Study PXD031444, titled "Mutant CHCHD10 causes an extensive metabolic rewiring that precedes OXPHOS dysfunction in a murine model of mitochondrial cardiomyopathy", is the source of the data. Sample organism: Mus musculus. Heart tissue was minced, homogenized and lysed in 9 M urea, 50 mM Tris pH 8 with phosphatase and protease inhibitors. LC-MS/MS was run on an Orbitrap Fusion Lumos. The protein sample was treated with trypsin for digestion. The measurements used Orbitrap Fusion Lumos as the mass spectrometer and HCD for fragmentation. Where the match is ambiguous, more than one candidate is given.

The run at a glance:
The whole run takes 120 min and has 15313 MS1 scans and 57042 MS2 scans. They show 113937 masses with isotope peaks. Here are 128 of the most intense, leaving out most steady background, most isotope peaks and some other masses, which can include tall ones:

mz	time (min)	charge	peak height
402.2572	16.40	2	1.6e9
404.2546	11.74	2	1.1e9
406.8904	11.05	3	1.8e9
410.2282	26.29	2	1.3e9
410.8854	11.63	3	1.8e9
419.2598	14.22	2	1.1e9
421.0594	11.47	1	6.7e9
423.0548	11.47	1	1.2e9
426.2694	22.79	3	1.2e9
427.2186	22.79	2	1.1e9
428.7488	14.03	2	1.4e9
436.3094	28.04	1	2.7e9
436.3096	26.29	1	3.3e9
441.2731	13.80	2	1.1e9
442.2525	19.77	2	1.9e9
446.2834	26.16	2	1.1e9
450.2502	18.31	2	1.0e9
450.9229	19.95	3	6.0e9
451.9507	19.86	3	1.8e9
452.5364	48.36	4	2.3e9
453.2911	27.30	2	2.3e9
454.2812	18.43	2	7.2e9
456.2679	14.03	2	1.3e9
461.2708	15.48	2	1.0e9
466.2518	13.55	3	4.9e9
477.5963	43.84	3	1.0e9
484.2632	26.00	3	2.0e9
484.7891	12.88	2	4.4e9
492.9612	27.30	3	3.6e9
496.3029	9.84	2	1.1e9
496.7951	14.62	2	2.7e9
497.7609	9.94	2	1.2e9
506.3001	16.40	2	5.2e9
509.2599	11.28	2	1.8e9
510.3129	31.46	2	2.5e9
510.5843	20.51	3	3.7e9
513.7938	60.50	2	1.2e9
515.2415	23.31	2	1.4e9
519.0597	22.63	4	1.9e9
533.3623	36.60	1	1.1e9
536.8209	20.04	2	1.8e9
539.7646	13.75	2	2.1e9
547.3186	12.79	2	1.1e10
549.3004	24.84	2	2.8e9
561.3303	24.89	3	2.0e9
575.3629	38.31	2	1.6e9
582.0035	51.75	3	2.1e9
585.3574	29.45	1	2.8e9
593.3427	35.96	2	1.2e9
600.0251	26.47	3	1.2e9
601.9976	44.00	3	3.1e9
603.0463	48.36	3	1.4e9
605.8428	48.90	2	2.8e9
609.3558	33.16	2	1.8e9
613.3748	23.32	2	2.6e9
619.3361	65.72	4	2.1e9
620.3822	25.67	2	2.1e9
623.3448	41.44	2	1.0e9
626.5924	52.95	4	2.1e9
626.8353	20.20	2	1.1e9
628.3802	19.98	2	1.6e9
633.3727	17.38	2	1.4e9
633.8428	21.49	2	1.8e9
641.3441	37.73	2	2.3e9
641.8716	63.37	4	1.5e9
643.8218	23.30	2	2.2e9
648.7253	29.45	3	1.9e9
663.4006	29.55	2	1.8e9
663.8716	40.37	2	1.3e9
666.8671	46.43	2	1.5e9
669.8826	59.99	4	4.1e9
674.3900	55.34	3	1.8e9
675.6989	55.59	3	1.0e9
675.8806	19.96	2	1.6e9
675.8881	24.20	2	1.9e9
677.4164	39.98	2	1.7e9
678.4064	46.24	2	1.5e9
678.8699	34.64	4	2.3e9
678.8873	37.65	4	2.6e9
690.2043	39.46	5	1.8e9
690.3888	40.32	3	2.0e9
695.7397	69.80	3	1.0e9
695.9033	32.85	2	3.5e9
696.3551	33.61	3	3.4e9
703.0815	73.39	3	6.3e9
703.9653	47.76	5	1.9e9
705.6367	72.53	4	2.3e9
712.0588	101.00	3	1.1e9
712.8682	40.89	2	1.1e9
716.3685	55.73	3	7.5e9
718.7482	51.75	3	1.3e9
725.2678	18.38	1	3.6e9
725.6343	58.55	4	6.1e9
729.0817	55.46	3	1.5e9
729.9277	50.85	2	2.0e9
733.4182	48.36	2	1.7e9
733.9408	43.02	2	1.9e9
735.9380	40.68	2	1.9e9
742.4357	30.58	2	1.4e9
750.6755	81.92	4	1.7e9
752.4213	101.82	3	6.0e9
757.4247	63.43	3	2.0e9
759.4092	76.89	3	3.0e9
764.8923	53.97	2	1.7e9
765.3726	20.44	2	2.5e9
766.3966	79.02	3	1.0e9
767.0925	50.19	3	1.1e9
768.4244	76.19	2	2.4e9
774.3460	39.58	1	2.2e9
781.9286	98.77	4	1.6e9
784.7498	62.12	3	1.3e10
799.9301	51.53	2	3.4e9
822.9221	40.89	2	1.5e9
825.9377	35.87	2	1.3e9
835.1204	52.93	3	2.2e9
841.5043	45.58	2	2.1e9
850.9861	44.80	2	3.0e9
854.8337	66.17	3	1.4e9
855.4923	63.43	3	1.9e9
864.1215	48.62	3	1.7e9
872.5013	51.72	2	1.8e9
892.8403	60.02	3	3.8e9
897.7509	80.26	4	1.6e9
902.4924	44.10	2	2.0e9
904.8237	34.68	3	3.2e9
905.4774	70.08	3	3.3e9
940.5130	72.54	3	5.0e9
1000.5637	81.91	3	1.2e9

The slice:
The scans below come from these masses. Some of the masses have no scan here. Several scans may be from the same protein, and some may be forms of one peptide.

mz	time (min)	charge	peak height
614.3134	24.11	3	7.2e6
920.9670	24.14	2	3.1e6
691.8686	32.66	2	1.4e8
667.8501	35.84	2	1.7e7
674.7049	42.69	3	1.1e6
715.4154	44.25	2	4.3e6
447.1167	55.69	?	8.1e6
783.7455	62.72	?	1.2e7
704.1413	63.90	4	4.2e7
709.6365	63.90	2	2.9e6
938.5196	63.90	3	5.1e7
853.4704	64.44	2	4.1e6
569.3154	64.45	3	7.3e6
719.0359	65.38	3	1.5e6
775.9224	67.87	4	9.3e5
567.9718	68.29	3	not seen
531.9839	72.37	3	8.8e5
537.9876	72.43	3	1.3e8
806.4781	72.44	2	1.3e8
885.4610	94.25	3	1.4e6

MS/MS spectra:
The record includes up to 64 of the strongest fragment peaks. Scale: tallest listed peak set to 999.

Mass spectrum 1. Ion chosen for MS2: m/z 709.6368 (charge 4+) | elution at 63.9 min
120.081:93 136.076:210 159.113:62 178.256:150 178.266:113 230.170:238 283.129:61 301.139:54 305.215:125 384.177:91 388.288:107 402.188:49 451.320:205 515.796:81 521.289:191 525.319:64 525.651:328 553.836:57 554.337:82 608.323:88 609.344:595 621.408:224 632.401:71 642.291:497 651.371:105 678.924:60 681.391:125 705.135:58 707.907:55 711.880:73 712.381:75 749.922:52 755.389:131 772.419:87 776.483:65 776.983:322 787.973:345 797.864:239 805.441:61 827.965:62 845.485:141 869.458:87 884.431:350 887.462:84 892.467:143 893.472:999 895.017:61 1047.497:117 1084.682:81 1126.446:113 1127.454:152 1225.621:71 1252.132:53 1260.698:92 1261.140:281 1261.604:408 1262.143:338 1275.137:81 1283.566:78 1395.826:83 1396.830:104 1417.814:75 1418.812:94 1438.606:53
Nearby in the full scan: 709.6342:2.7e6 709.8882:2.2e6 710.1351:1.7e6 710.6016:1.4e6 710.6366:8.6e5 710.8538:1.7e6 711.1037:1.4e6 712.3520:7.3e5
Peak labels: 451.320 = y1, 621.408 = y6^2, 787.973 = y9^2, 525.651 = y9^3, 845.485 = y10^2, 895.017 = y11^2, 651.371 = y12^3, 772.419 = y15^3, 521.289 = b2, 608.323 = b3, 755.389 = b4, 884.431 = b5, 1047.497 = b6, 705.135 = parent-H2O^4, 120.081 = F immonium, 136.076 = Y immonium, 305.215 = intact tag
Peptide call: (tmtpro)-TDSFEYVDPVDGTVTK(tmtpro)K(tmtpro) and a sodium ion in place of a proton (+21.982 Da), position not fixed by the fragments
How sure: probable, 90%

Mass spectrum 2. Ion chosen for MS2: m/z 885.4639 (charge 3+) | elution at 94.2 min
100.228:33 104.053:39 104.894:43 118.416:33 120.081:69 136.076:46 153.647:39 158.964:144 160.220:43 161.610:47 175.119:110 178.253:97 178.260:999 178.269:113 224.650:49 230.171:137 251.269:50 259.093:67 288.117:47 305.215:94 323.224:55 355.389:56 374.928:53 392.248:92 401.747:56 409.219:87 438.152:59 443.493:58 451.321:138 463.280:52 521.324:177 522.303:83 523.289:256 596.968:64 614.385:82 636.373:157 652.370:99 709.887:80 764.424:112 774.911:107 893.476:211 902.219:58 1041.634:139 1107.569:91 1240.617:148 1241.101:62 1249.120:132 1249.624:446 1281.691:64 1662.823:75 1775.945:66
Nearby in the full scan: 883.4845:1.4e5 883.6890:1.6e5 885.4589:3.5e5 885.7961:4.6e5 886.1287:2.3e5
Peak labels: 175.119 = y1, 409.219 = y3, 522.303 = y4, 1041.634 = y6, 521.324 = y6^2, 652.370 = y8^2, 709.887 = y9^2, 1662.823 = y11, 392.248 = b1, 523.289 = b2, 636.373 = b3, 764.424 = b4, 893.476 = b5, 1107.569 = b7, 1240.617 = b16^2, 104.053 = M immonium, 120.081 = F immonium, 305.215 = intact tag
Peptide call: (tmtpro)-SMIQEVDEDFDSK(tmtpro)LSFR
How sure: secure, 99%

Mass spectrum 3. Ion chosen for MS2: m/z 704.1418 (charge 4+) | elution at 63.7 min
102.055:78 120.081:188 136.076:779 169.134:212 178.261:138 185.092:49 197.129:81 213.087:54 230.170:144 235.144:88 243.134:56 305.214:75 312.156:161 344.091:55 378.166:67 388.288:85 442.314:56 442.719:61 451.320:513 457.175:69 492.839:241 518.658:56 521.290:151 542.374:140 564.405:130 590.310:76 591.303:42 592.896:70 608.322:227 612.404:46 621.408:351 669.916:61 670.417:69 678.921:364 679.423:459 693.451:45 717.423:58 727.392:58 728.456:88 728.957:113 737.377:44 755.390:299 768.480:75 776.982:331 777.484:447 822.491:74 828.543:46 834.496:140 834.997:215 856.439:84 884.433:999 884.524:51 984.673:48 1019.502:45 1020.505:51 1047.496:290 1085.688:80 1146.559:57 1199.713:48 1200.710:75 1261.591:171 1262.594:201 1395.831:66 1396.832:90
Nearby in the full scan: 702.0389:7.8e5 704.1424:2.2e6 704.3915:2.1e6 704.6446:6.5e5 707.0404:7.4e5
Compared with scan 1, the neutral mass is about 21.98 Da lighter. The peaks in common include scan 1's b2, b3, b4, b5, b6, y1 and y6^2. Shifted by that mass, divided by the ion's charge: that scan's y9^2 to 776.982, y10^2 to 834.496.
Peak labels: 451.320 = y1, 442.314 = y2^2, 984.673 = y3, 492.839 = y3^2, 542.374 = y4^2, 592.896 = y5^2, 621.408 = y6^2, 678.921 = y7^2, 728.456 = y8^2, 776.982 = y9^2, 834.496 = y10^2, 521.290 = b2, 608.322 = b3, 755.390 = b4, 884.433 = b5, 1047.496 = b6, 1146.559 = b7, 1261.591 = b8, 612.404 = y6-H2O^2, 669.916 = y7-H2O^2, 590.310 = b3-H2O, 737.377 = b4-H2O, 727.392 = a4, 856.439 = a5, 1019.502 = a6, 169.134 = int PV-CO, 185.092 = int DP-CO, 197.129 = int PV, 213.087 = int DP, 312.156 = int VDP, 378.166 = int YVD, 102.055 = E immonium, 120.081 = F immonium, 136.076 = Y immonium, 305.214 = intact tag, 670.417 = y7-H2O^2 isotope, 679.423 = y7^2 isotope, 728.957 = y8^2 isotope, 777.484 = y9^2 isotope, 834.997 = y10^2 isotope, 1020.505 = a6 isotope, 1262.594 = b8 isotope
Peptide call: (tmtpro)-TDSFEYVDPVDGTVTK(tmtpro)K(tmtpro)
How sure: secure, 99%

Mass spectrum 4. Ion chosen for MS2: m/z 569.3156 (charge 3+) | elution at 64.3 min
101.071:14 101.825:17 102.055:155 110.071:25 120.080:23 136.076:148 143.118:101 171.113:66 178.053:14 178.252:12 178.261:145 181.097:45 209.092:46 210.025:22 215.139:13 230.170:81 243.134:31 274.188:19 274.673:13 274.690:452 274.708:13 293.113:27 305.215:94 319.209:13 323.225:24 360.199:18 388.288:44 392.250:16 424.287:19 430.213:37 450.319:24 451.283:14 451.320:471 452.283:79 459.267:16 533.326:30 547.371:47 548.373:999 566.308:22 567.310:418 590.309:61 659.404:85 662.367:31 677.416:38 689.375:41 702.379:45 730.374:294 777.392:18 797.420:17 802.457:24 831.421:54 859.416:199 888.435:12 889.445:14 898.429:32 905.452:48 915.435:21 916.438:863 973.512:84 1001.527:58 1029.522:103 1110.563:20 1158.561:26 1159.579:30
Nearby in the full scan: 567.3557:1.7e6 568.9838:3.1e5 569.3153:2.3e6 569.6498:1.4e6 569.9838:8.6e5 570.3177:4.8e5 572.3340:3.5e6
Peak labels: 451.320 = y1, 548.373 = y2, 274.690 = y2^2, 677.416 = y3, 452.283 = b1, 567.310 = b2, 730.374 = b3, 859.416 = b4, 916.438 = b5, 1029.522 = b6, 1158.561 = b7, 659.404 = y3-H2O, 898.429 = b5-H2O, 424.287 = a1, 702.379 = a3, 831.421 = a4, 1001.527 = a6, 143.118 = int GL-CO, 171.113 = int GL, 215.139 = int LE-CO, 243.134 = int LE, 293.113 = int YE, 102.055 = E immonium, 120.080 = F immonium, 136.076 = Y immonium, 305.215 = intact tag
Peptide call: (tmtpro)-FDYEGLEPK(tmtpro)
How sure: secure, 99%

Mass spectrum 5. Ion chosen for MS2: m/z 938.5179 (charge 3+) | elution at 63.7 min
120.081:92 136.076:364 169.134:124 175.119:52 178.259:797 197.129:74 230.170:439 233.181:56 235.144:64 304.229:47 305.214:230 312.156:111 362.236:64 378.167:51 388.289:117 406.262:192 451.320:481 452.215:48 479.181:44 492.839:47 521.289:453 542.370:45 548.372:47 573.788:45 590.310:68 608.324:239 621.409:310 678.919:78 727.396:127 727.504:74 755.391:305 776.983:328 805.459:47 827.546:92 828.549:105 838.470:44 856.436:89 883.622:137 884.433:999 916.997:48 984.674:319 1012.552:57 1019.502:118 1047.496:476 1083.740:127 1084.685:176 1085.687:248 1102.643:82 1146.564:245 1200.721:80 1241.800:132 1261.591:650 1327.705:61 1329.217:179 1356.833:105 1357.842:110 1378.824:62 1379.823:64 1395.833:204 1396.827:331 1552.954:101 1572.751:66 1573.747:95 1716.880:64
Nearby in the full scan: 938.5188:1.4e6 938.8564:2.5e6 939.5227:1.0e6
Same neutral mass as scan 3, in a different charge state and at about the same time. Recurring here: that scan's b8, y1, y3, y3^2, y4^2, y6^2, y7^2 and y9^2.
Peak labels: 451.320 = y1, 883.622 = y2, 984.674 = y3, 492.839 = y3^2, 1083.740 = y4, 542.370 = y4^2, 1241.800 = y6, 621.409 = y6^2, 1356.833 = y7, 678.919 = y7^2, 1552.954 = y9, 776.983 = y9^2, 406.262 = b1, 521.289 = b2, 608.324 = b3, 755.391 = b4, 884.433 = b5, 1047.496 = b6, 1146.564 = b7, 1261.591 = b8, 1572.751 = b11, 590.310 = b3-H2O, 727.396 = a4, 856.436 = a5, 1019.502 = a6, 169.134 = int PV-CO, 197.129 = int PV, 312.156 = int VDP, 378.167 = int YVD, 479.181 = int DSFE, 120.081 = F immonium, 136.076 = Y immonium, 305.214 = intact tag, 1357.842 = y7 isotope, 1573.747 = b11 isotope
Peptide call: (tmtpro)-TDSFEYVDPVDGTVTK(tmtpro)K(tmtpro)
How sure: secure, 99%

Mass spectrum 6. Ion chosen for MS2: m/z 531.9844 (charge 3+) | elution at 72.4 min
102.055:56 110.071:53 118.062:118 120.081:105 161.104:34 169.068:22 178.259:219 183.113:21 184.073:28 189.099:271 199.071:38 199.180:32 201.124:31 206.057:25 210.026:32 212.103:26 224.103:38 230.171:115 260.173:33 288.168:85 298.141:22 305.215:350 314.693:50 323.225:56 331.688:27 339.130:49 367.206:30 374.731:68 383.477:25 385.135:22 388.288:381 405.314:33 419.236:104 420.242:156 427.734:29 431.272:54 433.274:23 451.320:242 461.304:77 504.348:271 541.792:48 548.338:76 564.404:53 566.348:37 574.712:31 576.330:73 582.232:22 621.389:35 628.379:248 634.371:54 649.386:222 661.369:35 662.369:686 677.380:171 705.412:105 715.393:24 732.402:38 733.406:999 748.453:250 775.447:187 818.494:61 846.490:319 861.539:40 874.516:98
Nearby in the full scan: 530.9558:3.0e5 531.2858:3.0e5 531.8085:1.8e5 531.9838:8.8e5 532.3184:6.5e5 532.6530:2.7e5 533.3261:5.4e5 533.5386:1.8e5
Peak labels: 451.320 = y1, 548.338 = y2, 649.386 = y3, 748.453 = y4, 374.731 = y4^2, 861.539 = y5, 431.272 = y5^2, 420.242 = b1, 662.369 = b3, 733.406 = b4, 846.490 = b5, 715.393 = b4-H2O, 634.371 = a3, 705.412 = a4, 818.494 = a5, 183.113 = int VT-H2O, 199.071 = int TD(-h2o), 201.124 = int VT, 298.141 = int VTD(-h2o), 102.055 = E immonium, 305.215 = intact tag
Peptide call: (tmtpro)-DLEALVTD(-h2o)K(tmtpro)
How sure: uncertain, 45%
Other contenders: (tmtpro)-DLEALVT(-h2o)DK(tmtpro), uncertain, 45%
The site of the modification is ambiguous.

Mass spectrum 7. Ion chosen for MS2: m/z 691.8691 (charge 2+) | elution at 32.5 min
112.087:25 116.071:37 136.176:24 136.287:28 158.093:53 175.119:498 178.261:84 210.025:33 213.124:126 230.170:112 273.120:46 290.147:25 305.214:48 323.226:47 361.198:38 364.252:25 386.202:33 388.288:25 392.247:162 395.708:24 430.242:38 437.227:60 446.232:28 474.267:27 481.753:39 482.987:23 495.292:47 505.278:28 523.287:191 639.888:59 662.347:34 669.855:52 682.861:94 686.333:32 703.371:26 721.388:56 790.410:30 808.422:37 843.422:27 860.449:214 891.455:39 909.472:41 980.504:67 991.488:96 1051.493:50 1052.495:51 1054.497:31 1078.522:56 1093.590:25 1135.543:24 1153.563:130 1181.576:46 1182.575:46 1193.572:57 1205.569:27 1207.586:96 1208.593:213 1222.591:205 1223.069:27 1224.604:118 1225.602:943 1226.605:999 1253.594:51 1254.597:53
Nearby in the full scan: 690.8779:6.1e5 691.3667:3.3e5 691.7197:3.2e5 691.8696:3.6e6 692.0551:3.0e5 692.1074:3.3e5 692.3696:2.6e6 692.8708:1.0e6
Peak labels: 175.119 = y1, 290.147 = y2, 474.267 = y4, 662.347 = y6, 860.449 = y8, 991.488 = y9, 392.247 = b1, 523.287 = b2, 721.388 = b4, 808.422 = b5, 909.472 = b6, 980.504 = b7, 1093.590 = b8, 158.093 = y1-NH3, 273.120 = y2-NH3, 386.202 = y3-NH3, 843.422 = y8-NH3, 505.278 = b2-H2O, 703.371 = b4-H2O, 790.410 = b5-H2O, 891.455 = b6-H2O, 364.252 = a1, 495.292 = a2, 682.861 = parent-H2O^2, 112.087 = R-NH3 immonium, 305.214 = intact tag
Peptide call: (tmtpro)-SMPTSTALDR
How sure: secure, 99%

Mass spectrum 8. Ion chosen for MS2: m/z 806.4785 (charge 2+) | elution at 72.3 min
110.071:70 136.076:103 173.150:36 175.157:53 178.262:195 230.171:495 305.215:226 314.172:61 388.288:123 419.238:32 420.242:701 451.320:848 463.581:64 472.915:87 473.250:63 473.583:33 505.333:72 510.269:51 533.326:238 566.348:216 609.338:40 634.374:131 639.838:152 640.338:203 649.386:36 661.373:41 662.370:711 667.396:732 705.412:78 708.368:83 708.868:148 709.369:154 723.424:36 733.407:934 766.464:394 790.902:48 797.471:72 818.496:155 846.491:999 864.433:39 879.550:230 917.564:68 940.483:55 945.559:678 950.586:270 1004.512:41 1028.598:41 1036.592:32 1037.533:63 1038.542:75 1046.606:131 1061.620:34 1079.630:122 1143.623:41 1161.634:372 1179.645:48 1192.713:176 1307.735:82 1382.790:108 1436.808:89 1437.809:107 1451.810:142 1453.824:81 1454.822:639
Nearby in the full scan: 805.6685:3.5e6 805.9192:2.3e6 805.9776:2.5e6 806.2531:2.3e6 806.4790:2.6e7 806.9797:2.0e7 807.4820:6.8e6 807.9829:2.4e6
Peak labels: 451.320 = y1, 566.348 = y2, 667.396 = y3, 766.464 = y4, 879.550 = y5, 950.586 = y6, 1079.630 = y7, 1192.713 = y8, 420.242 = b1, 533.326 = b2, 662.370 = b3, 733.407 = b4, 846.491 = b5, 945.559 = b6, 1046.606 = b7, 1161.634 = b8, 649.386 = y3-H2O, 1061.620 = y7-H2O, 1028.598 = b7-H2O, 1143.623 = b8-H2O, 505.333 = a2, 634.374 = a3, 705.412 = a4, 818.496 = a5, 917.564 = a6, 797.471 = parent-H2O^2, 314.172 = int LEA, 305.215 = intact tag
Peptide call: (tmtpro)-DLEALVTDK(tmtpro)
How sure: secure, 99%

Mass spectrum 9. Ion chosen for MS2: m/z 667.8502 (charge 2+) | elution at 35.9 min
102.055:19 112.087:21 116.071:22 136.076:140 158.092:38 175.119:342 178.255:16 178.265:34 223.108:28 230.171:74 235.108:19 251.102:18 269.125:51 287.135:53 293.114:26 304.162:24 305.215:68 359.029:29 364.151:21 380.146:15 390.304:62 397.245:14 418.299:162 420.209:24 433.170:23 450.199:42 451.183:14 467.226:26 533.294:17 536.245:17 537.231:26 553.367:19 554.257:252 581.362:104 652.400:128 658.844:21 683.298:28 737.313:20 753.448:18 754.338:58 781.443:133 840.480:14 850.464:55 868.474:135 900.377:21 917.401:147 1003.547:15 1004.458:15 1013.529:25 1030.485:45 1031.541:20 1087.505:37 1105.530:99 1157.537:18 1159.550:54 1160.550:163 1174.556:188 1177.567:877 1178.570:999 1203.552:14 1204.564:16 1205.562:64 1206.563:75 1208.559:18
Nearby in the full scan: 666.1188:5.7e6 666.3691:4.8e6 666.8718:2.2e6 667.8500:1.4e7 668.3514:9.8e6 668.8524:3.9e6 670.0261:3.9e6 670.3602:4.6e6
Peak labels: 175.119 = y1, 304.162 = y2, 467.226 = y3, 554.257 = y4, 683.298 = y5, 754.338 = y6, 917.401 = y7, 418.299 = b1, 581.362 = b2, 652.400 = b3, 781.443 = b4, 868.474 = b5, 1031.541 = b6, 158.092 = y1-NH3, 287.135 = y2-NH3, 450.199 = y3-NH3, 536.245 = y4-H2O, 537.231 = y4-NH3, 737.313 = y6-NH3, 900.377 = y7-NH3, 850.464 = b5-H2O, 1013.529 = b6-H2O, 390.304 = a1, 553.367 = a2, 753.448 = a4, 840.480 = a5, 1003.547 = a6, 658.844 = parent-H2O^2, 364.151 = int YAE, 380.146 = int ESY, 451.183 = int YAES, 102.055 = E immonium, 112.087 = R-NH3 immonium, 136.076 = Y immonium, 305.215 = intact tag
Peptide call: (tmtpro)-LYAESYER
How sure: secure, 99%

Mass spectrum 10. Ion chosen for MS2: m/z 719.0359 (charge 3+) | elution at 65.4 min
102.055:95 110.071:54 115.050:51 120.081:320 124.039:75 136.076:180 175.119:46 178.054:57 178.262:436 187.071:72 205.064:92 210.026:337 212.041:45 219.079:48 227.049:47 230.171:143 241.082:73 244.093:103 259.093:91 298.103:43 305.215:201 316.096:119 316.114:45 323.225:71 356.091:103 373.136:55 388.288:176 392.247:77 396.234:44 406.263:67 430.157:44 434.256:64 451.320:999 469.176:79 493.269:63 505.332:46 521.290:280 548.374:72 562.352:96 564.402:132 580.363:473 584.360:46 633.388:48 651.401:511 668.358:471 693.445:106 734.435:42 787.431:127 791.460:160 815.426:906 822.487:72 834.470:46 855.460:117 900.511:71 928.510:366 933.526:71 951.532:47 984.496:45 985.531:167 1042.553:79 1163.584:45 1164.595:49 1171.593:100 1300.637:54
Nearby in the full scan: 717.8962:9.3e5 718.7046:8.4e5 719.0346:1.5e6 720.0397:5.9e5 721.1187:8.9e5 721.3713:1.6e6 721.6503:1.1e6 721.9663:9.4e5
Peak labels: 451.320 = y1, 580.363 = y2, 651.401 = y3, 855.460 = y5, 984.496 = y6, 406.263 = b1, 521.290 = b2, 668.358 = b3, 815.426 = b4, 928.510 = b5, 985.531 = b6, 1042.553 = b7, 1171.593 = b8, 1300.637 = b9, 562.352 = y2-H2O, 633.388 = y3-H2O, 734.435 = y4-CH4SO, 791.460 = y5-CH4SO, 1163.584 = y9-CH4SO, 787.431 = a4, 900.511 = a5, 115.050 = int GG, 187.071 = int GE, 205.064 = int GM(ox), 219.079 = int M(ox)A, 241.082 = int EE-H2O, 244.093 = int GGE, 259.093 = int EE, 298.103 = int GEE-H2O, 316.114 = int GEE, 373.136 = int GGEE, 102.055 = E immonium, 120.081 = F immonium, 305.215 = intact tag, 1164.595 = y9-CH4SO isotope
Peptide call: (tmtpro)-TDFFIGGEEGM(ox)AEK(tmtpro)
How sure: secure, 99%

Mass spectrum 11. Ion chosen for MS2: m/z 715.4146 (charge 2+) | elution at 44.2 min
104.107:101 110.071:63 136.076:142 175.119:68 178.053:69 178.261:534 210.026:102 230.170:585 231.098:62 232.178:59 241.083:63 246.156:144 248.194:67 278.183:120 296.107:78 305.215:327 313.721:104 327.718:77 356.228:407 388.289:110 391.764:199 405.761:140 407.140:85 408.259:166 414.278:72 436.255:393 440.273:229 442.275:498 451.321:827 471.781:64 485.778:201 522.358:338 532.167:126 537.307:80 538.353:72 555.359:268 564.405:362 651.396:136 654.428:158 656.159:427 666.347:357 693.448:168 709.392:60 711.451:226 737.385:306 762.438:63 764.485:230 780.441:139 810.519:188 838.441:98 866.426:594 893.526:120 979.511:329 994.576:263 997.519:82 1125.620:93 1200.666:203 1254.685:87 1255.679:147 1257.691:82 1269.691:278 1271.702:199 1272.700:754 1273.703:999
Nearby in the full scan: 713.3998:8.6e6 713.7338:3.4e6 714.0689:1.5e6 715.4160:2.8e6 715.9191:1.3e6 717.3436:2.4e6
Peak labels: 451.321 = y1, 564.405 = y2, 693.448 = y3, 764.485 = y4, 893.526 = y5, 994.576 = y6, 436.255 = b1, 537.307 = b2, 666.347 = b3, 737.385 = b4, 866.426 = b5, 979.511 = b6, 408.259 = a1, 709.392 = a4, 305.215 = intact tag
Peptide call: (tmtpro)-MTEAELK(tmtpro)
How sure: secure, 99%
Probable second peptide in the scan: (tmtpro)-HLVGVC(cam)YTEEEAK(tmtpro) (3+, m/z 715.05): 522.358 = y2, 555.359 = b2, 651.396 = y3, 654.428 = b3, 711.451 = b4, 780.441 = y4, 810.519 = b5

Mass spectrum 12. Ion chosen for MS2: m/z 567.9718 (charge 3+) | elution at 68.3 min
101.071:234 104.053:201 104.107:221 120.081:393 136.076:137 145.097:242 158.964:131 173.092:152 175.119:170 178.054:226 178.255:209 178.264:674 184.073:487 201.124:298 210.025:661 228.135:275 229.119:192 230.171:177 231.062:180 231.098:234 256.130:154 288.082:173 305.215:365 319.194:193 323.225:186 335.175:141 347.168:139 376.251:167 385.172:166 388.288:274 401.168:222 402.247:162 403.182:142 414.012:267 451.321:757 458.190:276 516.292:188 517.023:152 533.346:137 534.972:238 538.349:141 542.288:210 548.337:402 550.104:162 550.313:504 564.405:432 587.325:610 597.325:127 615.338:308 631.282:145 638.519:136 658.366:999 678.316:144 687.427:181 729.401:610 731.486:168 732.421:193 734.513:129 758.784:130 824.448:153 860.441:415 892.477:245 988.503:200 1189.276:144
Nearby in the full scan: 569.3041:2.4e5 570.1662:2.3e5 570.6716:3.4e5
Peak labels: 175.119 = y1, 402.247 = y4, 516.292 = y5, 587.325 = y6, 658.366 = y7, 729.401 = y8, 860.441 = y9, 988.503 = y10, 173.092 = b2, 403.182 = b4, 615.338 = b6, 256.130 = b3-H2O, 385.172 = b4-H2O, 597.325 = b6-H2O, 824.448 = b8-H2O, 145.097 = a2, 228.135 = int GIG, 101.071 = Q immonium, 104.053 = M immonium
Peptide call: TATEIVVQMAAANGIGR
How sure: secure, 99%

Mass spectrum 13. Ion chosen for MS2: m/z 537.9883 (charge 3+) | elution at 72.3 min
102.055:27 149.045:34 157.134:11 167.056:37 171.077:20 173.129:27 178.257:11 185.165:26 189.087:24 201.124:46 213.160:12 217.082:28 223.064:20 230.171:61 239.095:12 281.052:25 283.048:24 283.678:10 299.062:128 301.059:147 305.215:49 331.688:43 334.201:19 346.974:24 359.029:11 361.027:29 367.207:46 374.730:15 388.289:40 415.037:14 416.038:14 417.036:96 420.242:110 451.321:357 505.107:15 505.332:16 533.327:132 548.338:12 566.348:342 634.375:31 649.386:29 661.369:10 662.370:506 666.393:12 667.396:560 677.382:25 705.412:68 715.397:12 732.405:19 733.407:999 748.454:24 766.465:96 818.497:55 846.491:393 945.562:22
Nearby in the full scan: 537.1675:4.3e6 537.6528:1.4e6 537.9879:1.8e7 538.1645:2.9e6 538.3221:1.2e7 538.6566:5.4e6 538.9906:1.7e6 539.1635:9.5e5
Same neutral mass as scan 8, in a different charge state and at about the same time. Shared peaks include that scan's b3, b4, b5, b6, y1, y2, y3 and y4.
Peak labels: 451.321 = y1, 566.348 = y2, 283.678 = y2^2, 667.396 = y3, 334.201 = y3^2, 766.465 = y4, 420.242 = b1, 533.327 = b2, 662.370 = b3, 733.407 = b4, 846.491 = b5, 945.562 = b6, 548.338 = y2-H2O, 649.386 = y3-H2O, 748.454 = y4-H2O, 374.730 = y4-H2O^2, 715.397 = b4-H2O, 505.332 = a2, 634.375 = a3, 705.412 = a4, 818.497 = a5, 173.129 = int VT-CO, 185.165 = int LV-CO, 189.087 = int TD-CO, 201.124 = int VT, 213.160 = int LV, 217.082 = int TD, 102.055 = E immonium, 305.215 = intact tag
Peptide call: (tmtpro)-DLEALVTDK(tmtpro)
How sure: secure, 99%

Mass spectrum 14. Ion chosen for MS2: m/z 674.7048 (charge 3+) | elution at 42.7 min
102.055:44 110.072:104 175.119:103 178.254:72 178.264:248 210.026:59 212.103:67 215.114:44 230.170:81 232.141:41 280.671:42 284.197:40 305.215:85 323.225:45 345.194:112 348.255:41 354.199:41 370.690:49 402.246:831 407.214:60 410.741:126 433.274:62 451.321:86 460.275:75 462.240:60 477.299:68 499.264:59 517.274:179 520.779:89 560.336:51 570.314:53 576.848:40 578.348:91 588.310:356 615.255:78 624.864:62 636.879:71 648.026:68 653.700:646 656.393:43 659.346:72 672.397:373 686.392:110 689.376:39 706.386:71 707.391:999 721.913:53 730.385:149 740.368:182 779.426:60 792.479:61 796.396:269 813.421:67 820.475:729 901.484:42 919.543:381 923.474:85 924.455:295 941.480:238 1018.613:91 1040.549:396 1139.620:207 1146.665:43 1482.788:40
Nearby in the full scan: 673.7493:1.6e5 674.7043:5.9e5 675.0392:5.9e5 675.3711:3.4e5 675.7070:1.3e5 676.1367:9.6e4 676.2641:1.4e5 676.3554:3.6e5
Peak labels: 175.119 = y1, 232.141 = y2, 402.246 = y4, 477.299 = b2, 578.348 = b3, 707.391 = b4, 820.475 = b5, 919.543 = b6, 1018.613 = b7, 1146.665 = b8, 215.114 = y2-NH3, 499.264 = y5-NH3, 560.336 = b3-H2O, 689.376 = b4-H2O, 792.479 = a5, 102.055 = E immonium, 305.215 = intact tag
Peptide call: (tmtpro)-TATEIVVQM(ox)AAANGIGR
How sure: secure, 99%

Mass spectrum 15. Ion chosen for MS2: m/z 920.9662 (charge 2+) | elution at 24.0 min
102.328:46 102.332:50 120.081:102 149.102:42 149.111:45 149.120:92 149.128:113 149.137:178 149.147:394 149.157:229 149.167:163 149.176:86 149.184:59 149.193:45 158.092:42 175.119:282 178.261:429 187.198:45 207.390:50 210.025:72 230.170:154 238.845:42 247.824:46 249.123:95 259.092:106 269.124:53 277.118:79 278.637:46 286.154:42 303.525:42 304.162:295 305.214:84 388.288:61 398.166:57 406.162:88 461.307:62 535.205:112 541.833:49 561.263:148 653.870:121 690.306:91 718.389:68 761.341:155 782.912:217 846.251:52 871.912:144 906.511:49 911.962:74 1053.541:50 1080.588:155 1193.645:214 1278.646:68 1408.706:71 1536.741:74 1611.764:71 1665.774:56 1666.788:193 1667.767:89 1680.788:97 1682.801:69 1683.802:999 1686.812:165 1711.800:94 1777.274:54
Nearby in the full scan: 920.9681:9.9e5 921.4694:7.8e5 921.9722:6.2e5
Peak labels: 175.119 = y1, 304.162 = y2, 561.263 = y4, 690.306 = y5, 761.341 = y6, 1193.645 = y7, 653.870 = y8^2, 718.389 = y9^2, 782.912 = y10^2, 277.118 = b2, 406.162 = b3, 535.205 = b4, 1080.588 = b6, 158.092 = y1-NH3, 286.154 = y2-H2O, 249.123 = a2, 911.962 = parent-H2O^2, 120.081 = F immonium, 305.214 = intact tag
Peptide call: FEEEIK(tmtpro)AEQEER
How sure: secure, 99%

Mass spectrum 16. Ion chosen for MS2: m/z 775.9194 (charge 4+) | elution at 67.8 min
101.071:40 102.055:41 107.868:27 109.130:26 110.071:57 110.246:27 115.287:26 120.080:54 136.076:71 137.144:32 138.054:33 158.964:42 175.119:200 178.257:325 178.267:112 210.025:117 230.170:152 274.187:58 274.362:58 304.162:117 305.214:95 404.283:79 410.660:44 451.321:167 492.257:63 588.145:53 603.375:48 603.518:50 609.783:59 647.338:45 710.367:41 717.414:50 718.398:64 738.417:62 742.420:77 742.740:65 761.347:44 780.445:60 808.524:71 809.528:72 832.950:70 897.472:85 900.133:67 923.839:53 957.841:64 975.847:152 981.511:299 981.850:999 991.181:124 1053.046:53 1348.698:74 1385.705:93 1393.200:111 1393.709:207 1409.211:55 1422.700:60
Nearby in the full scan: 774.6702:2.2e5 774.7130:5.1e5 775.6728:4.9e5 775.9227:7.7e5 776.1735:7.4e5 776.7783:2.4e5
Peak labels: 175.119 = y1, 304.162 = y2, 761.347 = y6, 1348.698 = y20^2, 404.283 = b1, 603.375 = b3, 832.950 = b12^2, 897.472 = b13^2, 780.445 = b15^3, 975.847 = b20^3, 101.071 = Q immonium, 102.055 = E immonium, 120.080 = F immonium, 305.214 = intact tag
Peptide call: (tmtpro)-VQAINVSSRFEEEIK(tmtpro)AEQEER picked at isotope +1
How sure: favoured, 75%

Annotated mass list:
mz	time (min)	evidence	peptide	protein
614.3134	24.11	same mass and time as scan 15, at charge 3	FEEEIK(tmtpro)AEQEER	Efhd2
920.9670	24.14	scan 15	FEEEIK(tmtpro)AEQEER	Efhd2
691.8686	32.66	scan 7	(tmtpro)-SMPTSTALDR	Pgm5
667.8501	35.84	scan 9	(tmtpro)-LYAESYER	Pgm5
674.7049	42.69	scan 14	(tmtpro)-TATEIVVQM(ox)AAANGIGR	Pgm5
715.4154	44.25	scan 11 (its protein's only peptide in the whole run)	(tmtpro)-MTEAELK(tmtpro)	Ddo (rests on one peptide)
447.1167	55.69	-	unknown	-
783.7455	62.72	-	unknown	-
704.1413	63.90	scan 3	(tmtpro)-TDSFEYVDPVDGTVTK(tmtpro)K(tmtpro)	Pgm5
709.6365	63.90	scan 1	(tmtpro)-TDSFEYVDPVDGTVTK(tmtpro)K(tmtpro) with a sodium ion in place of a proton (+21.982 Da) (unlocalised)	Pgm5
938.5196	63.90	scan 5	(tmtpro)-TDSFEYVDPVDGTVTK(tmtpro)K(tmtpro)	Pgm5
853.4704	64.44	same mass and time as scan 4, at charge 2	(tmtpro)-FDYEGLEPK(tmtpro)	Pgm5
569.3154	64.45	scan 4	(tmtpro)-FDYEGLEPK(tmtpro)	Pgm5
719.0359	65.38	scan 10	(tmtpro)-TDFFIGGEEGM(ox)AEK(tmtpro)	Nudc
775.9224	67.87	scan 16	(tmtpro)-VQAINVSSRFEEEIK(tmtpro)AEQEER picked at isotope +1 (uncertain)	Efhd2, if the peptide is right
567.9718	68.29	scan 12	TATEIVVQMAAANGIGR	Pgm5
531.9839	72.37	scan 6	(tmtpro)-DLEALVTD(-h2o)K(tmtpro) (site uncertain)	Pgm5
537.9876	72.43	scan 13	(tmtpro)-DLEALVTDK(tmtpro)	Pgm5
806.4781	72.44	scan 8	(tmtpro)-DLEALVTDK(tmtpro)	Pgm5
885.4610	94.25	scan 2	(tmtpro)-SMIQEVDEDFDSK(tmtpro)LSFR	Efhd2

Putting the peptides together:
- Scans 1, 3, 4, 5, 6, 7, 8, 9, 12, 13 and 14: 6 peptides of Phosphoglucomutase-like protein 5 (Pgm5, Q8BZF8). These scans cover residues 74-90, 339-348, 433-441, 449-457, 476-492 and 521-528 of its 567 residues.
- Scans 2 and 15: 2 peptides of EF-hand domain-containing protein D2 (Efhd2, Q9D8Y0). These scans cover residues 135-151 and 207-218 of its 240 residues. Scan 16 may belong here too.